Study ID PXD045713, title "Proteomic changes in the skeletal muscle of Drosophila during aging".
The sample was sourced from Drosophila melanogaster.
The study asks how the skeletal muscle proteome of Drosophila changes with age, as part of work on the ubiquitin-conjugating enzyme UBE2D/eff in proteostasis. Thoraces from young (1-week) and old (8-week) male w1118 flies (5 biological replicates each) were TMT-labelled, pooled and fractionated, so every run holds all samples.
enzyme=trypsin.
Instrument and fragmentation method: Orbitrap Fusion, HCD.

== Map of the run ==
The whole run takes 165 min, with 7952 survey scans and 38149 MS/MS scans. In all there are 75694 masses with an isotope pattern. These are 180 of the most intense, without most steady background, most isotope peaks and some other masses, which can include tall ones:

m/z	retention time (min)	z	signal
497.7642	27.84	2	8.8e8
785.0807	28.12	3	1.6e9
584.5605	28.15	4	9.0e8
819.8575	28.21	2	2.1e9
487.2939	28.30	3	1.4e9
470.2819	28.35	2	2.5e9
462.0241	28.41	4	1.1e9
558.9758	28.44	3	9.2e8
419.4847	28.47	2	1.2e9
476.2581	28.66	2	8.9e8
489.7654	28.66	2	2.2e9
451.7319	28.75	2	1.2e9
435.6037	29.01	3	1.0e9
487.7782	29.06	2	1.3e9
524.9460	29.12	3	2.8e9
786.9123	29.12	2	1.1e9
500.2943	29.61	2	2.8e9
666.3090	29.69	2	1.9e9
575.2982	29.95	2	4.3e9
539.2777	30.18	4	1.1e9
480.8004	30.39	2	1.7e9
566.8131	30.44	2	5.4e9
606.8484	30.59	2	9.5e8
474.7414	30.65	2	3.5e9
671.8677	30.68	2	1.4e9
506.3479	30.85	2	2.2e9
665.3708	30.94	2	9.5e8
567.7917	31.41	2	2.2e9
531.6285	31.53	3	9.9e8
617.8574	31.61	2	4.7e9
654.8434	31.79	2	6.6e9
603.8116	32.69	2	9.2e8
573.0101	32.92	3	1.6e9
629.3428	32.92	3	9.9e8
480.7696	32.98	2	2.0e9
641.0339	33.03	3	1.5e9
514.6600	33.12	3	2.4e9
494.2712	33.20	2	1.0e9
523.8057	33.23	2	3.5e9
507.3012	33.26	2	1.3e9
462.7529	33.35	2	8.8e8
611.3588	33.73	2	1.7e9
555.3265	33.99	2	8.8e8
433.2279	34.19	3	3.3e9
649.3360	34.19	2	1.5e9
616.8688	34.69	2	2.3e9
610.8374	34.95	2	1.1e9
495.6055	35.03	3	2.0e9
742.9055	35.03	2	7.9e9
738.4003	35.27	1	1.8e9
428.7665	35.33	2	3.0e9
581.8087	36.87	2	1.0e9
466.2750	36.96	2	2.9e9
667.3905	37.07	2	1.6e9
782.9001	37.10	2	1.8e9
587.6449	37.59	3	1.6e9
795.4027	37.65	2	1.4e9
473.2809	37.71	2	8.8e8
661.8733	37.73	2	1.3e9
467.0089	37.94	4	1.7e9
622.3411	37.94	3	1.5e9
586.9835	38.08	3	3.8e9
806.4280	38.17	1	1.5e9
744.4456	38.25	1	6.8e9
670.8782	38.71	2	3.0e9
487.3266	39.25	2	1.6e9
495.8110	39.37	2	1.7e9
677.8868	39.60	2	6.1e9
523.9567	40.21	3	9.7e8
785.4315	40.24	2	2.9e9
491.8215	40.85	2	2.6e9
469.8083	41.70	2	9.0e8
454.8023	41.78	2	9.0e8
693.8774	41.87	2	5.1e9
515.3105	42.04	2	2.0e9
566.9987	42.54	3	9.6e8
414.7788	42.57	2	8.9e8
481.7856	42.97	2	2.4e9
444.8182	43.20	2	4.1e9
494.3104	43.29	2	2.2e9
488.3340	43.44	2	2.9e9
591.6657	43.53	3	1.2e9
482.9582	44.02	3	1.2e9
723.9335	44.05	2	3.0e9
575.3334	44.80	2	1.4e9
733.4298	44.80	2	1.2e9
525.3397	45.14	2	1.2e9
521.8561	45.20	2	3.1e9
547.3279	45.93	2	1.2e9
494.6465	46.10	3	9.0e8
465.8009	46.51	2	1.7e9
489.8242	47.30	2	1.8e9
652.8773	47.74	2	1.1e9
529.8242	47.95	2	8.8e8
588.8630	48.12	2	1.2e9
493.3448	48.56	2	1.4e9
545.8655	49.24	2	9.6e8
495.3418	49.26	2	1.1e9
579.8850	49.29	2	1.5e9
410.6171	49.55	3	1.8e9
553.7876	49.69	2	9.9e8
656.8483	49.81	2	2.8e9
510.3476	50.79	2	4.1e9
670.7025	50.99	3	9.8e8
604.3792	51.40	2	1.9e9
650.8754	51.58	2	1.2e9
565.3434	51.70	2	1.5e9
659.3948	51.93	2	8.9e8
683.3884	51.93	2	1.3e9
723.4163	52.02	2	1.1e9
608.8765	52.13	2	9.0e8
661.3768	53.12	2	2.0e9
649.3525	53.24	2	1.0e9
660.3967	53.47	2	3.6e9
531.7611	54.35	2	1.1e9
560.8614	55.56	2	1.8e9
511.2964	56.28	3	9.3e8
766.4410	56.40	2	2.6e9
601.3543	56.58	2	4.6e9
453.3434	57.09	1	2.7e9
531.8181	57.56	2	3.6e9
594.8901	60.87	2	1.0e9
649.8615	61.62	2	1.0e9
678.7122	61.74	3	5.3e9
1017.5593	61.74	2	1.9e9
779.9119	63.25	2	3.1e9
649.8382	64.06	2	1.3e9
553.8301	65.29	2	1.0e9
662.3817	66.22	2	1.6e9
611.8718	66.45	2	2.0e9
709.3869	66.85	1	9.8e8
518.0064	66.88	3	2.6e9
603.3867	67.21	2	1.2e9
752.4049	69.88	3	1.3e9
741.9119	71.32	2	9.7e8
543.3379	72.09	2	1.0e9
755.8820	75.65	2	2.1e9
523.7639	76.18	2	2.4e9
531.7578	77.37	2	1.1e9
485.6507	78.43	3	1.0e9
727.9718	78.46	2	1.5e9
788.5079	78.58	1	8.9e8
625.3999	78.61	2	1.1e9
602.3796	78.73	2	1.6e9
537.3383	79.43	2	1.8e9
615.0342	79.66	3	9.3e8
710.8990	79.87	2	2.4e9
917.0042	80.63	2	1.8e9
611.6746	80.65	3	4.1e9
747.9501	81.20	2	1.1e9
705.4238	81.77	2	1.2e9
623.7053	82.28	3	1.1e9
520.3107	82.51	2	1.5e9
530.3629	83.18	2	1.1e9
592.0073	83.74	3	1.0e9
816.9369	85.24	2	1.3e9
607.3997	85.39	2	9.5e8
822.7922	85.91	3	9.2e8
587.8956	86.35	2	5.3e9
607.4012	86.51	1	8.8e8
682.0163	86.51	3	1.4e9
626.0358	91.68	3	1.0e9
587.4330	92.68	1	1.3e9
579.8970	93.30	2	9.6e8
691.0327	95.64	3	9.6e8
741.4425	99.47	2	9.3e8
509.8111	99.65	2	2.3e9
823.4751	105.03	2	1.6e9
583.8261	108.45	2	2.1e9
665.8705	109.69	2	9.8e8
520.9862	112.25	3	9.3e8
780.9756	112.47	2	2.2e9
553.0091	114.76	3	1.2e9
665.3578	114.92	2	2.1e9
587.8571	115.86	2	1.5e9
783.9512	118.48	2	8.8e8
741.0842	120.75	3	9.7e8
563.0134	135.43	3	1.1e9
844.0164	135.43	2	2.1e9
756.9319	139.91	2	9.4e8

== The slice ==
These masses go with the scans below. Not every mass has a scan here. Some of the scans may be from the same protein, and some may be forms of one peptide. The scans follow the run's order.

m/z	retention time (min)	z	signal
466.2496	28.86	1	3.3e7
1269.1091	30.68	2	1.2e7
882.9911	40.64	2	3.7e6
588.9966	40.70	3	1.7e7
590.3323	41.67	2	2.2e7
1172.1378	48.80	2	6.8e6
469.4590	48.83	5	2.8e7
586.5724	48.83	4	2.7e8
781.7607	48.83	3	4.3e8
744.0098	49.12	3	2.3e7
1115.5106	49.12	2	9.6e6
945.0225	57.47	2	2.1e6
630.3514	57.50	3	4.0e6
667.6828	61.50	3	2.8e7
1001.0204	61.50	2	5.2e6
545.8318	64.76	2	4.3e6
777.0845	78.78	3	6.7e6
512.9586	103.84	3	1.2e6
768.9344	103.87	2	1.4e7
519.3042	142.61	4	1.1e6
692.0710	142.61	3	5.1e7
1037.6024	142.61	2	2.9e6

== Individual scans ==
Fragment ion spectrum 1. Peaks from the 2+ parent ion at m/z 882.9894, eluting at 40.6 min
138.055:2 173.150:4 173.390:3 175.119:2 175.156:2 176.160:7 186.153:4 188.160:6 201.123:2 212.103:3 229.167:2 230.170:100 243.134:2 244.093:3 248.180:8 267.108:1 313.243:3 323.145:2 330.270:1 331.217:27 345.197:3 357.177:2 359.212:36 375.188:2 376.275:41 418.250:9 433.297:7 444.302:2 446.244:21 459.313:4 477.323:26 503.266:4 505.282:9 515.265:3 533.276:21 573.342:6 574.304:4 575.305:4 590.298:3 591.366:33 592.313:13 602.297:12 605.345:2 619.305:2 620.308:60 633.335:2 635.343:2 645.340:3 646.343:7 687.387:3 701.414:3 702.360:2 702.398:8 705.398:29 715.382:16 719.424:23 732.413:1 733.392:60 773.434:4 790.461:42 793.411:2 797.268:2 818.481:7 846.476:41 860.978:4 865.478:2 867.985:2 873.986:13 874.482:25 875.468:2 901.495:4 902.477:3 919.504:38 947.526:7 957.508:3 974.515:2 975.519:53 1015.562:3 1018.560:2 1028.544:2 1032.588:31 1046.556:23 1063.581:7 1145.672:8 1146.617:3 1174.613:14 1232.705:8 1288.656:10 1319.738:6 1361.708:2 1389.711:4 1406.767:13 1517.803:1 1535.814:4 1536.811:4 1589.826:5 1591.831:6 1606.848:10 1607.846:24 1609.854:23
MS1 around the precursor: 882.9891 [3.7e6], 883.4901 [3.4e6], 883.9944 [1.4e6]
Best candidate: (tmt)-ESSSIIEAQNTK(tmt)
How sure: 0.99
Other candidates: none close
Explained peaks: SI internal (201.123), cleaved tag (230.170), IE internal (243.134), a1 (331.217), b1 (359.212), SSSI internal (375.188), y1 (376.275), a2 (418.250), b2 (446.244), y2-H2O (459.313), y2 (477.323), a3 (505.282), b3-H2O (515.265), b3 (533.276), y8++ (573.342), y3 (591.366), a4 (592.313), b4-H2O (602.297), b4 (620.308), y4-H2O (701.414), y4-NH3 (702.398), a5 (705.398), b5-H2O (715.382), y4 (719.424), b5 (733.392), y5-NH3 (773.434), y5 (790.461), a6 (818.481), b6 (846.476), parent-H2O++ (873.986), parent-NH3++ (874.482), y6-H2O (901.495), y6-NH3 (902.477), y6 (919.504), a7 (947.526), b7-H2O (957.508), b7 (975.519), y7-NH3 (1015.562), a8 (1018.560), b8-H2O (1028.544), y7 (1032.588), b8 (1046.556), y8 (1145.672), a9 (1146.617), b9 (1174.613), y9 (1232.705), b10 (1288.656), y10 (1319.738), a11 (1361.708), b11 (1389.711), y11 (1406.767)

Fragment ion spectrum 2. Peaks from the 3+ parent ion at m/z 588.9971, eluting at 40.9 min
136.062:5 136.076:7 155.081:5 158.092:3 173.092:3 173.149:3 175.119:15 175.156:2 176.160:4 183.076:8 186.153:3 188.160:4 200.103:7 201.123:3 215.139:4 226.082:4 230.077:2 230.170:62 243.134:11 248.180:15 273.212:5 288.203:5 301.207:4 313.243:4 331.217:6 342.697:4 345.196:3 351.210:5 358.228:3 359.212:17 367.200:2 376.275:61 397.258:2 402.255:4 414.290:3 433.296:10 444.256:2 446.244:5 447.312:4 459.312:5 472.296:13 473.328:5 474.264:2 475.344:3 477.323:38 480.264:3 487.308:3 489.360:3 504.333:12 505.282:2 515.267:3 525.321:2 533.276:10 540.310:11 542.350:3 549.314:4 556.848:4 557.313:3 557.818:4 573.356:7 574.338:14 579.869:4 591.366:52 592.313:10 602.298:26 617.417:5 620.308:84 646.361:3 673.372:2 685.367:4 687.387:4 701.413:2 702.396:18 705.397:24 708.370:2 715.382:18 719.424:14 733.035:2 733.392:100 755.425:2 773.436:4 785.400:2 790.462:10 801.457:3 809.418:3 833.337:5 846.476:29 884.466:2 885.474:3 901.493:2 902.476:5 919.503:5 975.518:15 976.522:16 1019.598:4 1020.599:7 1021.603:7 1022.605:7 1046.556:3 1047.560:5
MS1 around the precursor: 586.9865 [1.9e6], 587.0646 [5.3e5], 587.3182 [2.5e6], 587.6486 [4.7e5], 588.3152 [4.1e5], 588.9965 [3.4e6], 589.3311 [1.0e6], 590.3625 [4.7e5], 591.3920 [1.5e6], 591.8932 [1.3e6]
The same neutral mass as scan 1, in a different charge state and at about the same time. Recurring here: that scan's b7, b8, y1, y2, y3, y4, y5 and y6.
Best candidate: (tmt)-ESSSIIEAQNTK(tmt)
How sure: 0.99
Other candidates: none close
Explained peaks: AQ internal (200.103), SI internal (201.123), IE-CO internal (215.139), cleaved tag (230.170), IE internal (243.134), a1 (331.217), y4-H2O++ (351.210), b1 (359.212), y1 (376.275), b2 (446.244), y2-H2O (459.312), y2 (477.323), a3 (505.282), b3-H2O (515.267), b3 (533.276), y3-H2O (573.356), y3-NH3 (574.338), y3 (591.366), a4 (592.313), b4-H2O (602.298), b4 (620.308), y4-H2O (701.413), y4-NH3 (702.396), a5 (705.397), b5-H2O (715.382), y4 (719.424), b5 (733.392), y5-NH3 (773.436), y5 (790.462), b6 (846.476), y6-H2O (901.493), y6-NH3 (902.476), y6 (919.503), b7 (975.518), b7 isotope (976.522), b8 (1046.556)

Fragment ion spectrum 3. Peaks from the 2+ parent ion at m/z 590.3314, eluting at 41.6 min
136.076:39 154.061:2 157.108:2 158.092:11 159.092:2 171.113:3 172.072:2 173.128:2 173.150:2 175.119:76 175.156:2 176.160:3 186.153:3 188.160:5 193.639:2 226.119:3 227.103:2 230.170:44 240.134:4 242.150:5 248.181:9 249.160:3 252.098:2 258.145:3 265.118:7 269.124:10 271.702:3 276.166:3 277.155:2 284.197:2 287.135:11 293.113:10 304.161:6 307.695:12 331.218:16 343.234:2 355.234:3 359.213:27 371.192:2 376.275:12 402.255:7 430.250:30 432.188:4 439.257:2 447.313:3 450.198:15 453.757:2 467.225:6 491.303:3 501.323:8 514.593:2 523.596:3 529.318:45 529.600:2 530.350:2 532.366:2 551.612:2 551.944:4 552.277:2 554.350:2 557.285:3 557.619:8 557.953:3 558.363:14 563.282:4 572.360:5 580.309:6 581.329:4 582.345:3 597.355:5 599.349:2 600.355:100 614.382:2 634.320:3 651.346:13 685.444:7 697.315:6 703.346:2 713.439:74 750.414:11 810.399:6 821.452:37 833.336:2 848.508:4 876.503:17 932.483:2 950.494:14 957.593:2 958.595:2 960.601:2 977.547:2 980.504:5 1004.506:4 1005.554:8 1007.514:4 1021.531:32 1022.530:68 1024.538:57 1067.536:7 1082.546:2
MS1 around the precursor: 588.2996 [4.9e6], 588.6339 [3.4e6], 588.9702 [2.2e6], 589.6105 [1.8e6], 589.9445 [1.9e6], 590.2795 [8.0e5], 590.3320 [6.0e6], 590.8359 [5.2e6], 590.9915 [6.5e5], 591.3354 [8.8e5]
Best candidate: (tmt)-EAVALYER
How sure: 0.99
Other candidates: none close
Explained peaks: Imm-Y (136.076), y1-H2O (157.108), y1-NH3 (158.092), AV internal (171.113), y1 (175.119), cleaved tag (230.170), AVA internal (242.150), LY-CO internal (249.160), YE-CO internal (265.118), LY internal (277.155), VAL internal (284.197), y2-NH3 (287.135), YE internal (293.113), y2 (304.161), a1 (331.218), AVAL internal (355.234), b1 (359.213), a2 (402.255), b2 (430.250), y3-NH3 (450.198), y3 (467.225), a3 (501.323), b3 (529.318), y4-NH3 (563.282), a4 (572.360), y4 (580.309), parent-H2O++ (581.329), b4-H2O (582.345), b4 (600.355), y5-NH3 (634.320), y5 (651.346), a5 (685.444), b5 (713.439), y6 (750.414), y7 (821.452), a6 (848.508), b6 (876.503), a7 (977.547), b7 (1005.554)

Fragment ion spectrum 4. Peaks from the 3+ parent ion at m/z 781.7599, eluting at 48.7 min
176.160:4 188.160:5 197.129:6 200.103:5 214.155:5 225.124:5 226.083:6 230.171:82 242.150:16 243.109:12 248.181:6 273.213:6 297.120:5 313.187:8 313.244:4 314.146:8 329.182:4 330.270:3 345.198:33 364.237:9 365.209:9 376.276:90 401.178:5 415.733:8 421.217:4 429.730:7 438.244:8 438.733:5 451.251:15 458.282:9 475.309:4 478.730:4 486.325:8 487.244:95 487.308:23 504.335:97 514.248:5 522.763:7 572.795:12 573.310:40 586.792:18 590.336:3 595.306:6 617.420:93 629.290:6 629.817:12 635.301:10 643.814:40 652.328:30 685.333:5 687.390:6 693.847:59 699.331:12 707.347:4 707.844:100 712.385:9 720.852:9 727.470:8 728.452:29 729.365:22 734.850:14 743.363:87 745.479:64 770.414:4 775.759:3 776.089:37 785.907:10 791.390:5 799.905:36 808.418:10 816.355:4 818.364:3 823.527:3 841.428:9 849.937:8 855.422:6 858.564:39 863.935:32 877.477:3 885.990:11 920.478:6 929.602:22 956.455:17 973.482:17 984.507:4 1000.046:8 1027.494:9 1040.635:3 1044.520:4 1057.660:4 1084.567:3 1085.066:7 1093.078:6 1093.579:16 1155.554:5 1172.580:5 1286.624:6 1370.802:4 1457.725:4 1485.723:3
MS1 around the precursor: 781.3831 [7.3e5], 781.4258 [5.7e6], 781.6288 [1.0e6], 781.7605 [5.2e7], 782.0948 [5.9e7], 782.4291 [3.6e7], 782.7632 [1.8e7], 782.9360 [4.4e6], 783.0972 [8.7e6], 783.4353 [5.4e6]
Best candidate: (tmt)-DLDREDAQNQALQLQK(tmt)
How sure: 0.99
Other candidates: none close
Explained peaks: AQ internal (200.103), LQ-CO internal (214.155), cleaved tag (230.171), LQ internal (242.150), QN internal (243.109), QAL internal (313.187), AQN internal (314.146), b1 (345.198), b4++ (365.209), y1 (376.276), DRE internal (401.178), b5-NH3++ (421.217), b5++ (429.730), b2 (458.282), b6-NH3++ (478.730), y2-H2O (486.325), b6++ (487.244), y2-NH3 (487.308), y2 (504.335), b7-NH3++ (514.248), b7++ (522.763), b3 (573.310), b8++ (586.792), y3 (617.420), b9-NH3++ (635.301), b9++ (643.814), b10-NH3++ (699.331), b10++ (707.844), b4-NH3 (712.385), y4-H2O (727.470), y4-NH3 (728.452), b11-NH3++ (734.850), b11++ (743.363), y4 (745.479), parent-H2O+++ (775.759), parent-NH3+++ (776.089), b12-NH3++ (791.390), b12++ (799.905), b5-NH3 (841.428), b13-NH3++ (855.422), y5 (858.564), b13++ (863.935), y13-NH3++ (877.477), y13++ (885.990), b14++ (920.478), y6 (929.602), b6-NH3 (956.455), b6 (973.482), b15++ (984.507), y15++ (1000.046), b7-NH3 (1027.494), y7-NH3 (1040.635), b7 (1044.520), y7 (1057.660), b8-NH3 (1155.554), b8 (1172.580), b9 (1286.624), y10 (1370.802), a11 (1457.725), b11 (1485.723)

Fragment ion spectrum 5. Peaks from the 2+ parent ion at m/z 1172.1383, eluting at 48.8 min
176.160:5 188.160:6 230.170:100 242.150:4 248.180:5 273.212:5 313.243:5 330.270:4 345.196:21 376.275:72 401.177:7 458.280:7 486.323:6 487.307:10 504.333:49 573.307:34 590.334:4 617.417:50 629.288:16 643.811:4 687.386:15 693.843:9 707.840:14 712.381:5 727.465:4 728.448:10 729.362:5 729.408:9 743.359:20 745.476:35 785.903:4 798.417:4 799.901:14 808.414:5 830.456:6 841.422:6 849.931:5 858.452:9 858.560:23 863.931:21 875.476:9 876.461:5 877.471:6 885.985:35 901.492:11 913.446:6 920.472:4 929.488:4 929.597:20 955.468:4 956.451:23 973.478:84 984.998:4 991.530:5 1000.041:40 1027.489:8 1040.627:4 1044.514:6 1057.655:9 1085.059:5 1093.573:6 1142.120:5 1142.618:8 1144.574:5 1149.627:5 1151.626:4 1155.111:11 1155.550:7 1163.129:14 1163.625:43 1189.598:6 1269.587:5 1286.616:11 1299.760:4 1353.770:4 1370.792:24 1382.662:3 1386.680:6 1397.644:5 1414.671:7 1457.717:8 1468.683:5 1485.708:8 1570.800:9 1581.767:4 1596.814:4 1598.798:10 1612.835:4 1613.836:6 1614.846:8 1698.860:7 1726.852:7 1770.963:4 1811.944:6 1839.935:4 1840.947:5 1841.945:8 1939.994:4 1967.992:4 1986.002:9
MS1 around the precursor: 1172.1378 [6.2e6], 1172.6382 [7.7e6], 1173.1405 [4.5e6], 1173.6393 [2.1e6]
Same neutral mass as scan 4, in a different charge state and at about the same time. The peaks in common include scan 4's y3, y4, y5, y6, y7, y10, y13++ and y15++.
Best candidate: (tmt)-DLDREDAQNQALQLQK(tmt)
How sure: 0.99
Other candidates: none close
Explained peaks: cleaved tag (230.170), LQ internal (242.150), b1 (345.196), y1 (376.275), DRE internal (401.177), b2 (458.280), y2-H2O (486.323), y2-NH3 (487.307), y2 (504.333), b3 (573.307), y3 (617.417), b9++ (643.811), b10++ (707.840), b4-NH3 (712.381), y4-H2O (727.465), y4-NH3 (728.448), b4 (729.408), b11++ (743.359), y4 (745.476), b12++ (799.901), a5 (830.456), b5-NH3 (841.422), b5 (858.452), y5 (858.560), b13++ (863.931), y13-NH3++ (877.471), y13++ (885.985), b14++ (920.472), y6 (929.597), b6-H2O (955.468), b6-NH3 (956.451), b6 (973.478), y15-NH3++ (991.530), y15++ (1000.041), b7-NH3 (1027.489), y7-NH3 (1040.627), b7 (1044.514), y7 (1057.655), b8-NH3 (1155.550), parent-H2O++ (1163.129), parent-NH3++ (1163.625), b9-NH3 (1269.587), b9 (1286.616), y9 (1299.760), y10-NH3 (1353.770), y10 (1370.792), a10 (1386.680), b10-NH3 (1397.644), b10 (1414.671), a11 (1457.717), b11-NH3 (1468.683), b11 (1485.708), a12 (1570.800), b12-NH3 (1581.767), b12 (1598.798), a13 (1698.860), b13 (1726.852), y13 (1770.963), a14 (1811.944), b14 (1839.935), b14 isotope (1840.947), b14 2nd isotope (1841.945), a15 (1939.994), b15 (1967.992)

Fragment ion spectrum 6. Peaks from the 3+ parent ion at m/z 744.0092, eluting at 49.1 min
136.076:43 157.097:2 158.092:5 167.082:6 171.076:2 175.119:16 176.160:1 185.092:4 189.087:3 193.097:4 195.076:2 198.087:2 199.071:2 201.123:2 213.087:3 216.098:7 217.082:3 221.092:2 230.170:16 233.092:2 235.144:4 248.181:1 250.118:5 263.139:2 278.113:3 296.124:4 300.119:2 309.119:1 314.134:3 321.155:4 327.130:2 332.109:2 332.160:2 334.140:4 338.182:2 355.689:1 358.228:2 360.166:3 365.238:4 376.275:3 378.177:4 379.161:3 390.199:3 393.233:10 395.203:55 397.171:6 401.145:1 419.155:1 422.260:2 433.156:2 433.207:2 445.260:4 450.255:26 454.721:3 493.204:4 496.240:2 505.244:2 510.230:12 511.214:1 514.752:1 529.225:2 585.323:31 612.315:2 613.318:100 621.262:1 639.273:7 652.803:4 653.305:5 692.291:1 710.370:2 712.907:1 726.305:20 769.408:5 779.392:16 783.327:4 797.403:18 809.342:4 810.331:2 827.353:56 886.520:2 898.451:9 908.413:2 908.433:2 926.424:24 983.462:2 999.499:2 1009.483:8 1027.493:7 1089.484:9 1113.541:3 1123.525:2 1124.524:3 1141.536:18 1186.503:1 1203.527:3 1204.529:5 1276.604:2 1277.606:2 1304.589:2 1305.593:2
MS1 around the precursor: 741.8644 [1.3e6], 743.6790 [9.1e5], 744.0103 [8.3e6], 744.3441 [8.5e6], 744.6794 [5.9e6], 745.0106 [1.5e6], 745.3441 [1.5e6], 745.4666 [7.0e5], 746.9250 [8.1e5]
Best candidate: (tmt)-YGYPSETNYVTSEDGYR
How sure: 0.98
Other candidates: none close
Explained peaks: Imm-Y (136.076), PS-CO internal (157.097), y1-NH3 (158.092), PS-H2O internal (167.082), TS-H2O internal (171.076), y1 (175.119), PS internal (185.092), TS internal (189.087), GY-CO internal (193.097), TN-H2O internal (198.087), SE-H2O internal (199.071), VT internal (201.123), TN internal (216.098), SE internal (217.082), GY internal (221.092), cleaved tag (230.170), YV-CO internal (235.144), NY-CO internal (250.118), YV internal (263.139), NY internal (278.113), PSE-H2O internal (296.124), PSE internal (314.134), y2-NH3 (321.155), SED internal (332.109), y2 (338.182), a1 (365.238), y3-NH3 (378.177), TNY internal (379.161), b1 (393.233), y3 (395.203), a2 (422.260), TSED internal (433.156), b2 (450.255), y4-NH3 (493.204), y4 (510.230), PSETN internal (529.225), a3 (585.323), b3 (613.318), y5-H2O (621.262), y5 (639.273), PSETNY internal (692.291), b4 (710.370), y6 (726.305), a5 (769.408), b5-H2O (779.392), b5 (797.403), y7-NH3 (810.331), y7 (827.353), y8-H2O (908.413), b6-H2O (908.433), y8 (926.424), a7 (999.499), b7-H2O (1009.483), b7 (1027.493), y9 (1089.484), a8 (1113.541), b8-H2O (1123.525), b8-H2O isotope (1124.524), b8 (1141.536), y10-NH3 (1186.503), y10 (1203.527), y10 isotope (1204.529), a9 (1276.604), a9 isotope (1277.606), b9 (1304.589), b9 isotope (1305.593)

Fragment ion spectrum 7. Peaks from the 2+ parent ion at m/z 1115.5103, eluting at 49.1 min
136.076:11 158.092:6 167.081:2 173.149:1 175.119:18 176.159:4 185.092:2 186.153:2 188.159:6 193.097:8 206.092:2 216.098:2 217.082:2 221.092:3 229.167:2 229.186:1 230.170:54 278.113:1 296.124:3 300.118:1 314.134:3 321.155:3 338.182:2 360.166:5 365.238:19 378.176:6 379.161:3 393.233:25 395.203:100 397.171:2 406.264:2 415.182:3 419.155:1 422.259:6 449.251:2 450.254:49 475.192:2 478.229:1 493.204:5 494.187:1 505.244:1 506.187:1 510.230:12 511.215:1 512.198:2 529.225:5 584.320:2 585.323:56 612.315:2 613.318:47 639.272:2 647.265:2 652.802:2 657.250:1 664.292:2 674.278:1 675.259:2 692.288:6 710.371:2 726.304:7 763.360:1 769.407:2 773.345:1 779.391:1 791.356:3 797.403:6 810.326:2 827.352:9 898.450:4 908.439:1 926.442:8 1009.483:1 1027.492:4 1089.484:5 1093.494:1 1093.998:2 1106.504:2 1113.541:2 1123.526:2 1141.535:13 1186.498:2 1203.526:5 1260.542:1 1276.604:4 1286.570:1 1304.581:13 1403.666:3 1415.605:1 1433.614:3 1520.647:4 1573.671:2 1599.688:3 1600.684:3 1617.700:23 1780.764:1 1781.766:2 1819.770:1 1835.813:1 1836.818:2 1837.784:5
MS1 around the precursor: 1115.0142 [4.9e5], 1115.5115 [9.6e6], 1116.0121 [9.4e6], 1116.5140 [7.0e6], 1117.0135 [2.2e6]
Same neutral mass as scan 6, at another charge and at about the same time. Recurring here: that scan's y2, y3, y4, y5, y6, y7, y9 and y10.
Best candidate: (tmt)-YGYPSETNYVTSEDGYR
How sure: 0.99
Other candidates: none close
Explained peaks: Imm-Y (136.076), y1-NH3 (158.092), PS-H2O internal (167.081), y1 (175.119), PS internal (185.092), GY-CO internal (193.097), TN internal (216.098), SE internal (217.082), GY internal (221.092), cleaved tag (230.170), NY internal (278.113), PSE-H2O internal (296.124), PSE internal (314.134), y2-NH3 (321.155), y2 (338.182), a1 (365.238), y3-NH3 (378.176), TNY internal (379.161), b1 (393.233), y3 (395.203), PSET internal (415.182), a2 (422.259), b2 (450.254), TNYV internal (478.229), y4-NH3 (493.204), y4 (510.230), PSETN internal (529.225), a3 (585.323), b3 (613.318), y5 (639.272), PSETNY internal (692.288), b4 (710.371), y6 (726.304), a5 (769.407), b5-H2O (779.391), b5 (797.403), y7-NH3 (810.326), y7 (827.352), a6 (898.450), b6-H2O (908.439), b6 (926.442), b7-H2O (1009.483), b7 (1027.492), y9 (1089.484), parent-H2O++ (1106.504), a8 (1113.541), b8-H2O (1123.526), b8 (1141.535), y10-NH3 (1186.498), y10 (1203.526), b10 (1403.666), y12-H2O (1415.605), y12 (1433.614), y13 (1520.647), y14-H2O (1599.688), y14-NH3 (1600.684), y14 (1617.700), y15 (1780.764), y15 isotope (1781.766), y16-H2O (1819.770), b14 (1835.813), b14 isotope (1836.818), y16 (1837.784)

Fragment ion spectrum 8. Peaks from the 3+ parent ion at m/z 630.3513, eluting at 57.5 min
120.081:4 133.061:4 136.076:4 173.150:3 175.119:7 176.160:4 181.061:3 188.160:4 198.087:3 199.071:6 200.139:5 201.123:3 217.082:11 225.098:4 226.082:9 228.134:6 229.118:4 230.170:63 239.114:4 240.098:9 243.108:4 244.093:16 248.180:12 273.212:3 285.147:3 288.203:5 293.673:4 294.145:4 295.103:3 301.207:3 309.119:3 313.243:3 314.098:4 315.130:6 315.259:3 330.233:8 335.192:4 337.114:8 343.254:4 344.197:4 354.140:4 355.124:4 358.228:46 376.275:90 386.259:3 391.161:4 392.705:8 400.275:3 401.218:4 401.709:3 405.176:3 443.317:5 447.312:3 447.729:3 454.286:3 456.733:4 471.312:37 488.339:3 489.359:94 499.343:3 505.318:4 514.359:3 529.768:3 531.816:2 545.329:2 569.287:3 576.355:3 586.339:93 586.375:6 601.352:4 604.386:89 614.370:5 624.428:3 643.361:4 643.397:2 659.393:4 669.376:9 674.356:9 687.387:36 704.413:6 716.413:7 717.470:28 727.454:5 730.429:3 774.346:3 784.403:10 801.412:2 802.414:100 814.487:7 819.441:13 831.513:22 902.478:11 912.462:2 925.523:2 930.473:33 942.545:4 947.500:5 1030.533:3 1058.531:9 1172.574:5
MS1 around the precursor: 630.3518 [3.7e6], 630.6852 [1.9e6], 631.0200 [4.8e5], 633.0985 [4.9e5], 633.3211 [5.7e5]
Best candidate: (tmt)-QLDTDQQNLDLK(tmt)
How sure: 0.99
Other candidates: none close
Explained peaks: DT-H2O internal (199.071), NL-CO internal (200.139), LD-CO internal (201.123), DT internal (217.082), NL internal (228.134), LD internal (229.118), cleaved tag (230.170), QN internal (243.108), DQ internal (244.093), a1 (330.233), b1 (358.228), y1 (376.275), a2 (443.317), b2-NH3 (454.286), b2 (471.312), y2 (489.359), b3 (586.339), y3-H2O (586.375), y3 (604.386), a4 (659.393), b4-H2O (669.376), b4 (687.387), y4 (717.470), b5-H2O (784.403), b5 (802.414), y5-NH3 (814.487), y5 (831.513), a6 (902.478), b6-H2O (912.462), b6 (930.473), y6-NH3 (942.545), a7 (1030.533), b7 (1058.531), b8 (1172.574)

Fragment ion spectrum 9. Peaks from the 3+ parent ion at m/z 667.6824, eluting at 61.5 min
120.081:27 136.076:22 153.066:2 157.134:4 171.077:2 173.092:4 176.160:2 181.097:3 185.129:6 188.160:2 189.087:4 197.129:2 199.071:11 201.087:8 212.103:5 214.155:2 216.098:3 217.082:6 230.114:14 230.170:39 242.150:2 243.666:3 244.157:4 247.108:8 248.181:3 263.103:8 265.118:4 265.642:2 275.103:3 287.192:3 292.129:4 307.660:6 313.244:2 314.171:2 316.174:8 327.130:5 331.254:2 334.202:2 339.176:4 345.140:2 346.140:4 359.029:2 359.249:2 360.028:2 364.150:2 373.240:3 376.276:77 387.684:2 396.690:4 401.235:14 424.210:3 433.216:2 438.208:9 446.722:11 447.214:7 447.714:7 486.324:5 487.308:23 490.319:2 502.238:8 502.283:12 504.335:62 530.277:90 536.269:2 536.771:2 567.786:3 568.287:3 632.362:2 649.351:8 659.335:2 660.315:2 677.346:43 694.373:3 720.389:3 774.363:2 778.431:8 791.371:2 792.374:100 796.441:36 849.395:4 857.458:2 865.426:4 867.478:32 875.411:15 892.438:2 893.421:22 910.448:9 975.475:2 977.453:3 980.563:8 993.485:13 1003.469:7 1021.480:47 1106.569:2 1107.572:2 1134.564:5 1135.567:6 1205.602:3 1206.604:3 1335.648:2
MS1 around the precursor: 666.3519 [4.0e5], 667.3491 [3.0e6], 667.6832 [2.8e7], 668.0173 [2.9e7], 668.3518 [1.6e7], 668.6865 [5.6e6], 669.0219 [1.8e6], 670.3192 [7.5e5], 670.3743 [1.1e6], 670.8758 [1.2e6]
Best candidate: (tmt)-GNEFDTQLAEYQK(tmt)
How sure: 0.99
Other candidates: none close
Explained peaks: Imm-F (120.081), Imm-Y (136.076), LA-CO internal (157.134), AE-CO internal (173.092), LA internal (185.129), DT-CO internal (189.087), DT-H2O internal (199.071), AE internal (201.087), TQ-H2O internal (212.103), QL-CO internal (214.155), DT internal (217.082), TQ internal (230.114), cleaved tag (230.170), QL internal (242.150), y2-NH3++ (244.157), FD internal (263.103), b1 (287.192), YQ internal (292.129), LAE internal (314.171), DTQ-H2O internal (327.130), y3++ (334.202), DTQ internal (345.140), FDT-H2O internal (346.140), y1-NH3 (359.249), FDT internal (364.150), a2 (373.240), y1 (376.276), b2 (401.235), y2-H2O (486.324), y2-NH3 (487.308), a3 (502.283), y2 (504.335), b3 (530.277), a4 (649.351), b4-H2O (659.335), b4-NH3 (660.315), b4 (677.346), b5-H2O (774.363), y4-H2O (778.431), b5 (792.374), y4 (796.441), a6 (865.426), y5 (867.478), b6-H2O (875.411), b6 (893.421), y6 (980.563), a7 (993.485), b7-H2O (1003.469), b7 (1021.480), a8 (1106.569), a8 isotope (1107.572), b8 (1134.564), b8 isotope (1135.567), b9 (1205.602), b9 isotope (1206.604)

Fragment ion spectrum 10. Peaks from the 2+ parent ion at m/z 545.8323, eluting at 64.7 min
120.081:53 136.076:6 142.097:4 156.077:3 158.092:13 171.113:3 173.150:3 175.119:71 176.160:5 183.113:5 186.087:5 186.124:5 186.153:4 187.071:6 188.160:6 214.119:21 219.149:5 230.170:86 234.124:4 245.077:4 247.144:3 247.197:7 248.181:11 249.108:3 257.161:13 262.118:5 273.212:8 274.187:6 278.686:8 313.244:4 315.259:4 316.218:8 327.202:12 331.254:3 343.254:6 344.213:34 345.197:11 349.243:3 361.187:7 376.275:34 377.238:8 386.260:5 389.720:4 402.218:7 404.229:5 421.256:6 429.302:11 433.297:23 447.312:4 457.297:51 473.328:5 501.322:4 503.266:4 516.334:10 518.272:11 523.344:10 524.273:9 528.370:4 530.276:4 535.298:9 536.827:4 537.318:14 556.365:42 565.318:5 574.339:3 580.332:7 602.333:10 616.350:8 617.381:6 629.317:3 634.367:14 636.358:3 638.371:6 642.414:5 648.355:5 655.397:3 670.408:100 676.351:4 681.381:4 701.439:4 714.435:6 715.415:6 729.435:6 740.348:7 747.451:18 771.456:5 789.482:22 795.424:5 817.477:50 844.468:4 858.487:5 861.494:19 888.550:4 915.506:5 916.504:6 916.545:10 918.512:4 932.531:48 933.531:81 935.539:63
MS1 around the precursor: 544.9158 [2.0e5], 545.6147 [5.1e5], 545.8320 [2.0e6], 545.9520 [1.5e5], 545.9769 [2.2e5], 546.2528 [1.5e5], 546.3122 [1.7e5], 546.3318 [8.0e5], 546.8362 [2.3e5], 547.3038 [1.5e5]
Best candidate: (tmt)-NLVNFVR
How sure: 0.99
Other candidates: none close
Explained peaks: Imm-F (120.081), y1-NH3 (158.092), y1 (175.119), VN-CO internal (186.124), VN internal (214.119), FV-CO internal (219.149), cleaved tag (230.170), NF-CO internal (234.124), FV internal (247.144), y2-NH3 (257.161), NF internal (262.118), y2 (274.187), a1 (316.218), LVN internal (327.202), b1 (344.213), VNF internal (361.187), y3-NH3 (404.229), y3 (421.256), a2 (429.302), b2 (457.297), y4-NH3 (518.272), a3 (528.370), y4 (535.298), parent-H2O++ (536.827), parent-NH3++ (537.318), b3 (556.365), y5 (634.367), a4 (642.414), b4 (670.408), y6 (747.451), a5 (789.482), b5 (817.477), a6 (888.550), b6 (916.545)

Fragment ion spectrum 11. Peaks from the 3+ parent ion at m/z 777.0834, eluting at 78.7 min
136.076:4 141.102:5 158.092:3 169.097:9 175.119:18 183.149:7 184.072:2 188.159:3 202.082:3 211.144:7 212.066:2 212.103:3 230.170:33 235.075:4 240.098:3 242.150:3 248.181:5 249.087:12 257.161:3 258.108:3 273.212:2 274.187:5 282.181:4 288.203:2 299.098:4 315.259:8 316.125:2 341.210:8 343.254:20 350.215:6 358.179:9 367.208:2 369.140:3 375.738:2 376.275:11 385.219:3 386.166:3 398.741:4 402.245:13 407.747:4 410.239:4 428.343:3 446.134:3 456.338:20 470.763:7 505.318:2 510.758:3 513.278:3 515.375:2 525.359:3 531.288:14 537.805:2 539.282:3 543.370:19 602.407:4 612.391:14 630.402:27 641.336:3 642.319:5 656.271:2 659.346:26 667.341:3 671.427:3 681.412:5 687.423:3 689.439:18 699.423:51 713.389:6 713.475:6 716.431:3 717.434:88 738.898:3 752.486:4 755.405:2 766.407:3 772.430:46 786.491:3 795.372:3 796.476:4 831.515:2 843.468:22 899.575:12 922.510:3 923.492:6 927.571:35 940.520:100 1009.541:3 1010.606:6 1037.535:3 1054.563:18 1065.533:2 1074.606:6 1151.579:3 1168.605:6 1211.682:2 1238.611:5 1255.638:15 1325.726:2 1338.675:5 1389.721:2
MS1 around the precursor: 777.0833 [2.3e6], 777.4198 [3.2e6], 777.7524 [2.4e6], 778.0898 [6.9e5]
Best candidate: (tmt)-LLSSSPLM(ox)SNNPALQEQVR
How sure: 0.99
Other candidates: none close
Explained peaks: PA-CO internal (141.102), y1-NH3 (158.092), PA internal (169.097), y1 (175.119), PL-CO internal (183.149), SN-H2O internal (184.072), SN internal (202.082), PL internal (211.144), NP internal (212.103), cleaved tag (230.170), M(ox)S internal (235.075), QE-H2O internal (240.098), LQ internal (242.150), y2-NH3 (257.161), QE internal (258.108), y2 (274.187), PAL internal (282.181), a1 (315.259), SNN internal (316.125), b1 (343.254), PLM(ox) internal (358.179), y3-NH3 (385.219), QEQ internal (386.166), y3 (402.245), PALQ internal (410.239), a2 (428.343), b2 (456.338), y8++ (470.763), y4-H2O (513.278), a3 (515.375), b3-H2O (525.359), y4 (531.288), PALQE internal (539.282), b3 (543.370), a4 (602.407), b4-H2O (612.391), b4 (630.402), y5-H2O (641.336), y5-NH3 (642.319), y5 (659.346), PALQEQ internal (667.341), a5 (689.439), b5-H2O (699.423), b5 (717.434), y6-NH3 (755.405), y6 (772.430), b6-H2O (796.476), y7 (843.468), a7 (899.575), y8-H2O (922.510), y8-NH3 (923.492), b7 (927.571), y8 (940.520), b8-CH4SO (1010.606), y9-NH3 (1037.535), y9 (1054.563), b8 (1074.606), y10-NH3 (1151.579), y10 (1168.605), b10-CH4SO (1211.682), y11-NH3 (1238.611), y11 (1255.638), b11-CH4SO (1325.726), y12-CH4SO (1338.675), b11 (1389.721)

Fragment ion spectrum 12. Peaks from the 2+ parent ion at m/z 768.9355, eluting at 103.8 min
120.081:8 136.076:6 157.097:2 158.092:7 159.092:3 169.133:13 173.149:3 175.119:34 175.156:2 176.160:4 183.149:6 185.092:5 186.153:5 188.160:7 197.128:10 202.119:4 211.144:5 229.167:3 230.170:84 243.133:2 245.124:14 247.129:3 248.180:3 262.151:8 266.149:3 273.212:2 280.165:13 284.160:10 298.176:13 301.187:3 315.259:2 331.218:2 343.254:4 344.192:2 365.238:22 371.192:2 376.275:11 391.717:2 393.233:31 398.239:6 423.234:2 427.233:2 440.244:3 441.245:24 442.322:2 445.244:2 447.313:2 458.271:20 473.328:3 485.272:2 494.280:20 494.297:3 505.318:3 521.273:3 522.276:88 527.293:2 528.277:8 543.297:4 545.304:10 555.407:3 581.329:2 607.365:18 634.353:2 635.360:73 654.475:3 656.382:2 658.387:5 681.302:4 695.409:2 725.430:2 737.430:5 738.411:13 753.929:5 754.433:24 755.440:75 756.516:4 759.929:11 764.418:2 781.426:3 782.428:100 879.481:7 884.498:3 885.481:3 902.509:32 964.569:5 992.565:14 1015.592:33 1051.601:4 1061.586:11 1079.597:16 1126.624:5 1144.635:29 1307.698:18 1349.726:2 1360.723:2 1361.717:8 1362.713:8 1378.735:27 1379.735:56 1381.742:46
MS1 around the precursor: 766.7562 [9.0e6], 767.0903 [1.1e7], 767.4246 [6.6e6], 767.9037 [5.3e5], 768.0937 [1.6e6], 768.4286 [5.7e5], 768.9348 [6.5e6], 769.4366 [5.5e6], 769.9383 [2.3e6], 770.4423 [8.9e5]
Best candidate: (tmt)-YELFPLSPVSR
How sure: 0.99
Other candidates: none close
Explained peaks: Imm-F (120.081), Imm-Y (136.076), SP-CO internal (157.097), y1-NH3 (158.092), PV-CO internal (169.133), y1 (175.119), PL-CO internal (183.149), SP internal (185.092), PV internal (197.128), PL internal (211.144), cleaved tag (230.170), EL internal (243.133), y2-NH3 (245.124), y2 (262.151), SPV-H2O internal (266.149), PLS-H2O internal (280.165), SPV internal (284.160), PLS internal (298.176), y3-NH3 (344.192), a1 (365.238), SPVS internal (371.192), b1 (393.233), y4-NH3 (441.245), FPLS internal (445.244), y4 (458.271), a2 (494.280), PLSPV internal (494.297), b2 (522.276), y5-H2O (527.293), y5-NH3 (528.277), y5 (545.304), PLSPVS internal (581.329), a3 (607.365), b3 (635.360), y6 (658.387), y7-H2O (737.430), y7-NH3 (738.411), a4 (754.433), y7 (755.440), parent-H2O++ (759.929), b4-H2O (764.418), b4 (782.428), b5 (879.481), y8-H2O (884.498), y8-NH3 (885.481), y8 (902.509), a6 (964.569), b6 (992.565), y9 (1015.592), a7 (1051.601), b7-H2O (1061.586), b7 (1079.597), y10-H2O (1126.624), y10 (1144.635)

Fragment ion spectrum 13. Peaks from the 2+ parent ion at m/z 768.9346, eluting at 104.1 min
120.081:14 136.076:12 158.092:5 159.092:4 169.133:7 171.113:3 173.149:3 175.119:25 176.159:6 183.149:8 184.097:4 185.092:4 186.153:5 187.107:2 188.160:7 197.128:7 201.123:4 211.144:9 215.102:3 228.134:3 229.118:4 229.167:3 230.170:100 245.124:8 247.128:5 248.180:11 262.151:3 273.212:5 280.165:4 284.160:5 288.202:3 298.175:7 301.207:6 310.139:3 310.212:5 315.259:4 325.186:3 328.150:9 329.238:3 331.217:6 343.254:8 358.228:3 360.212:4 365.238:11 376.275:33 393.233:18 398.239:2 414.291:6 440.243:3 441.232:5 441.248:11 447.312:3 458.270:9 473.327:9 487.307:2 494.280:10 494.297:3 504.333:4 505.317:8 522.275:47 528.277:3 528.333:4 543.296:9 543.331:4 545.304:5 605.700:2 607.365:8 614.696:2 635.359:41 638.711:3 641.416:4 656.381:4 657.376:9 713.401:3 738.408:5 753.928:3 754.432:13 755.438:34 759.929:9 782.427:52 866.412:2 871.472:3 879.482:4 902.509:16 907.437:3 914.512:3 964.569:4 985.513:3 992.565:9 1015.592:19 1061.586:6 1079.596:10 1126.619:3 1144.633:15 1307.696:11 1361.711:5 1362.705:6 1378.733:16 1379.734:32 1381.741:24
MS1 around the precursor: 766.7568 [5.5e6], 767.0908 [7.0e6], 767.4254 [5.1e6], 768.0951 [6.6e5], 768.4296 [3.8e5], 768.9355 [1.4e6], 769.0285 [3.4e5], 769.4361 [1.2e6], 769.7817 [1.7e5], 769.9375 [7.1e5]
The same precursor as scan 12 and at about the same time. The peaks in common include scan 12's y1, y2, y4, y5, y7, y8, y9 and y10.
Best candidate: (tmt)-YELFPLSPVSR
How sure: 0.99
Other candidates: none close
Explained peaks: Imm-F (120.081), Imm-Y (136.076), y1-NH3 (158.092), PV-CO internal (169.133), y1 (175.119), PL-CO internal (183.149), SP internal (185.092), VS internal (187.107), PV internal (197.128), LS internal (201.123), PL internal (211.144), cleaved tag (230.170), y2-NH3 (245.124), y2 (262.151), PLS-H2O internal (280.165), SPV internal (284.160), PLS internal (298.175), a1 (365.238), b1 (393.233), y4-NH3 (441.248), y4 (458.270), a2 (494.280), PLSPV internal (494.297), b2 (522.275), y5-NH3 (528.277), y5 (545.304), a3 (607.365), b3 (635.359), y7-NH3 (738.408), a4 (754.432), y7 (755.438), parent-H2O++ (759.929), b4 (782.427), b5 (879.482), y8 (902.509), a6 (964.569), b6 (992.565), y9 (1015.592), b7-H2O (1061.586), b7 (1079.596), y10-H2O (1126.619), y10 (1144.633)

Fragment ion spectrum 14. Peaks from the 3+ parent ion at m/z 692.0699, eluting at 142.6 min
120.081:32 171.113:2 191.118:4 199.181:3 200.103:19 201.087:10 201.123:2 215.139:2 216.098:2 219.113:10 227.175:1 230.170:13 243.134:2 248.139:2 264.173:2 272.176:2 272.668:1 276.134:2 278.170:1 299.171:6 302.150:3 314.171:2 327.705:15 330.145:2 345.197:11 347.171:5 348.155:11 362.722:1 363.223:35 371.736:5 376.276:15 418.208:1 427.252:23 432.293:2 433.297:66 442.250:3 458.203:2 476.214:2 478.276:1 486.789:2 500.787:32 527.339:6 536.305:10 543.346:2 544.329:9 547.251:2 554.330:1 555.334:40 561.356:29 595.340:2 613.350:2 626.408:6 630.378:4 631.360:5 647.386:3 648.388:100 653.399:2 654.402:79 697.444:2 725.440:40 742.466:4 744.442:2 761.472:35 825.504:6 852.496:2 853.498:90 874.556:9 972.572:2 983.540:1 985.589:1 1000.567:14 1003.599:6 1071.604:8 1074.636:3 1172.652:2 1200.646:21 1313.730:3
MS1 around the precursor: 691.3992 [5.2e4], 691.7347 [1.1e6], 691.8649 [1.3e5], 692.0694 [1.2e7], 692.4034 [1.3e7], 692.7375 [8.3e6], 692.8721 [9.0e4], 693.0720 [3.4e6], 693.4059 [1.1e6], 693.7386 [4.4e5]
Best candidate: (tmt)-DPIVAQFAELISQGK(tmt)
How sure: 0.99
Other candidates: none close
Explained peaks: Imm-F (120.081), VA internal (171.113), FA-CO internal (191.118), LI-CO internal (199.181), AQ internal (200.103), AE internal (201.087), IS internal (201.123), EL-CO internal (215.139), SQ internal (216.098), FA internal (219.113), LI internal (227.175), cleaved tag (230.170), EL internal (243.134), QF-CO internal (248.139), y3-NH3++ (272.668), QF internal (276.134), VAQ internal (299.171), AEL internal (314.171), FAE-H2O internal (330.145), b1 (345.197), AQF internal (347.171), FAE internal (348.155), y1 (376.276), AQFA internal (418.208), AELI internal (427.252), y2 (433.297), b2 (442.250), QFAE internal (476.214), a3 (527.339), y3-H2O (543.346), y3-NH3 (544.329), b3 (555.334), y3 (561.356), a4 (626.408), y4-H2O (630.378), y4-NH3 (631.360), y4 (648.388), b4 (654.402), a5 (697.444), b5 (725.440), y5-NH3 (744.442), y5 (761.472), a6 (825.504), b6 (853.498), y6 (874.556), a7 (972.572), b7-NH3 (983.540), y7-H2O (985.589), b7 (1000.567), y7 (1003.599), b8 (1071.604), y8 (1074.636), a9 (1172.652), b9 (1200.646), b10 (1313.730)

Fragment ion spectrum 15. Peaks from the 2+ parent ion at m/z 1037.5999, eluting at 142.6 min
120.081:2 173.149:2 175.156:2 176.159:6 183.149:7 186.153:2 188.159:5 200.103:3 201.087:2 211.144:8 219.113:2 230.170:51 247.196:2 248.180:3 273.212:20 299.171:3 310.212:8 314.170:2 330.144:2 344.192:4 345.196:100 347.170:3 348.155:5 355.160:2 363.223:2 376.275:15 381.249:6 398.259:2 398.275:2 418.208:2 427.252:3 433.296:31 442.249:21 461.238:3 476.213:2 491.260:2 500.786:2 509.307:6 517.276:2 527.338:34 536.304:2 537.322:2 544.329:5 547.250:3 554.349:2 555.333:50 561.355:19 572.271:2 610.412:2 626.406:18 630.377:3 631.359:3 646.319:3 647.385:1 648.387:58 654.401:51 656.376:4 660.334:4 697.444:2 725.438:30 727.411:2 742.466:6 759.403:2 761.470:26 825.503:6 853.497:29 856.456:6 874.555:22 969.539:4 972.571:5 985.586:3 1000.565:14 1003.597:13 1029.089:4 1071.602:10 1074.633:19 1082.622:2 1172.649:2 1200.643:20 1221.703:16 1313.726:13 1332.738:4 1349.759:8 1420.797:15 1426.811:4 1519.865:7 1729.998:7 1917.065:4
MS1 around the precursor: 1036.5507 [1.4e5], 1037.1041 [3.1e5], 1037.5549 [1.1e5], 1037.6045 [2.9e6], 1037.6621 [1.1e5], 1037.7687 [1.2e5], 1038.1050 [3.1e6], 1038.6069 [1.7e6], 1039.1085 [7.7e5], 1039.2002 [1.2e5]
Same neutral mass as scan 14, in a different charge state and at about the same time. The peaks in common include scan 14's y1, y2, y3, y4, y5, y6, y7 and y8.
Best candidate: (tmt)-DPIVAQFAELISQGK(tmt)
How sure: 0.99
Other candidates: none close
Explained peaks: Imm-F (120.081), PI-CO internal (183.149), AQ internal (200.103), AE internal (201.087), PI internal (211.144), FA internal (219.113), cleaved tag (230.170), VAQ internal (299.171), PIV internal (310.212), AEL internal (314.170), FAE-H2O internal (330.144), b1 (345.196), AQF internal (347.170), FAE internal (348.155), y1 (376.275), PIVA internal (381.249), AQFA internal (418.208), AELI internal (427.252), y2 (433.296), b2 (442.249), FAEL internal (461.238), QFAE internal (476.213), PIVAQ internal (509.307), a3 (527.338), b3-H2O (537.322), y3-NH3 (544.329), b3 (555.333), y3 (561.355), a4 (626.406), y4-H2O (630.377), y4-NH3 (631.359), y4 (648.387), b4 (654.401), PIVAQF internal (656.376), a5 (697.444), b5 (725.438), y5 (761.470), a6 (825.503), b6 (853.497), y6 (874.555), a7 (972.571), y7-H2O (985.586), b7 (1000.565), y7 (1003.597), parent-NH3++ (1029.089), b8 (1071.602), y8 (1074.633), a9 (1172.649), b9 (1200.643), y9 (1221.703), b10 (1313.726), y10-NH3 (1332.738), y10 (1349.759), y11 (1420.797), b11 (1426.811), y12 (1519.865), y14 (1729.998)

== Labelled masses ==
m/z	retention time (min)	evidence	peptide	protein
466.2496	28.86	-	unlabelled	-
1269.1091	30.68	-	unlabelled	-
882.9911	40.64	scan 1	(tmt)-ESSSIIEAQNTK(tmt)	CLIP-190
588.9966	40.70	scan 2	(tmt)-ESSSIIEAQNTK(tmt)	CLIP-190
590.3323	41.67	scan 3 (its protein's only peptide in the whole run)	(tmt)-EAVALYER	Srp68 (rests on one peptide)
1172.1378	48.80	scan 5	(tmt)-DLDREDAQNQALQLQK(tmt)	CLIP-190
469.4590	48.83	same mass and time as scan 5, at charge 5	(tmt)-DLDREDAQNQALQLQK(tmt)	CLIP-190
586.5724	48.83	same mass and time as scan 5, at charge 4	(tmt)-DLDREDAQNQALQLQK(tmt)	CLIP-190
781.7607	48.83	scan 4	(tmt)-DLDREDAQNQALQLQK(tmt)	CLIP-190
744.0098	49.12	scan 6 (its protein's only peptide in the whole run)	(tmt)-YGYPSETNYVTSEDGYR	AB hydrolase-1 domain-containing protein (E2QCS7) (rests on one peptide)
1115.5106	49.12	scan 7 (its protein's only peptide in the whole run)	(tmt)-YGYPSETNYVTSEDGYR	AB hydrolase-1 domain-containing protein (E2QCS7) (rests on one peptide)
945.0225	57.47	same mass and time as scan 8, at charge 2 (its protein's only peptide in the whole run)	(tmt)-QLDTDQQNLDLK(tmt)	Inhibitor of growth protein (Q9VEF5) (rests on one peptide)
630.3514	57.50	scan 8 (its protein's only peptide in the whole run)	(tmt)-QLDTDQQNLDLK(tmt)	Inhibitor of growth protein (Q9VEF5) (rests on one peptide)
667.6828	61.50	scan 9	(tmt)-GNEFDTQLAEYQK(tmt)	CLIP-190
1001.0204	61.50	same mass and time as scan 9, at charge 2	(tmt)-GNEFDTQLAEYQK(tmt)	CLIP-190
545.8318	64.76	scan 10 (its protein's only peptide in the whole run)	(tmt)-NLVNFVR	DnaJ homolog subfamily C member 21 (Q9W0X8) (rests on one peptide)
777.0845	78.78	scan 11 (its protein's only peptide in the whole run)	(tmt)-LLSSSPLM(ox)SNNPALQEQVR	Ubqn (rests on one peptide)
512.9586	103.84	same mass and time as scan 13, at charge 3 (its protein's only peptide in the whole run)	(tmt)-YELFPLSPVSR	Dd (rests on one peptide)
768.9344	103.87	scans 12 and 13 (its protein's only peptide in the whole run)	(tmt)-YELFPLSPVSR	Dd (rests on one peptide)
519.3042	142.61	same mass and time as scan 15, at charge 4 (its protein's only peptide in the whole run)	(tmt)-DPIVAQFAELISQGK(tmt)	EG:22E5.5 (rests on one peptide)
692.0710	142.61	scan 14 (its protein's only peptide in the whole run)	(tmt)-DPIVAQFAELISQGK(tmt)	EG:22E5.5 (rests on one peptide)
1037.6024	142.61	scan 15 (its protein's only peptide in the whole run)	(tmt)-DPIVAQFAELISQGK(tmt)	EG:22E5.5 (rests on one peptide)

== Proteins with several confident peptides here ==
- Scans 1, 2, 4, 5 and 9: 3 peptides of Restin homolog (CLIP-190, Q9VJE5). These scans cover residues 388-403, 1249-1260 and 1467-1479 of its 1690 residues.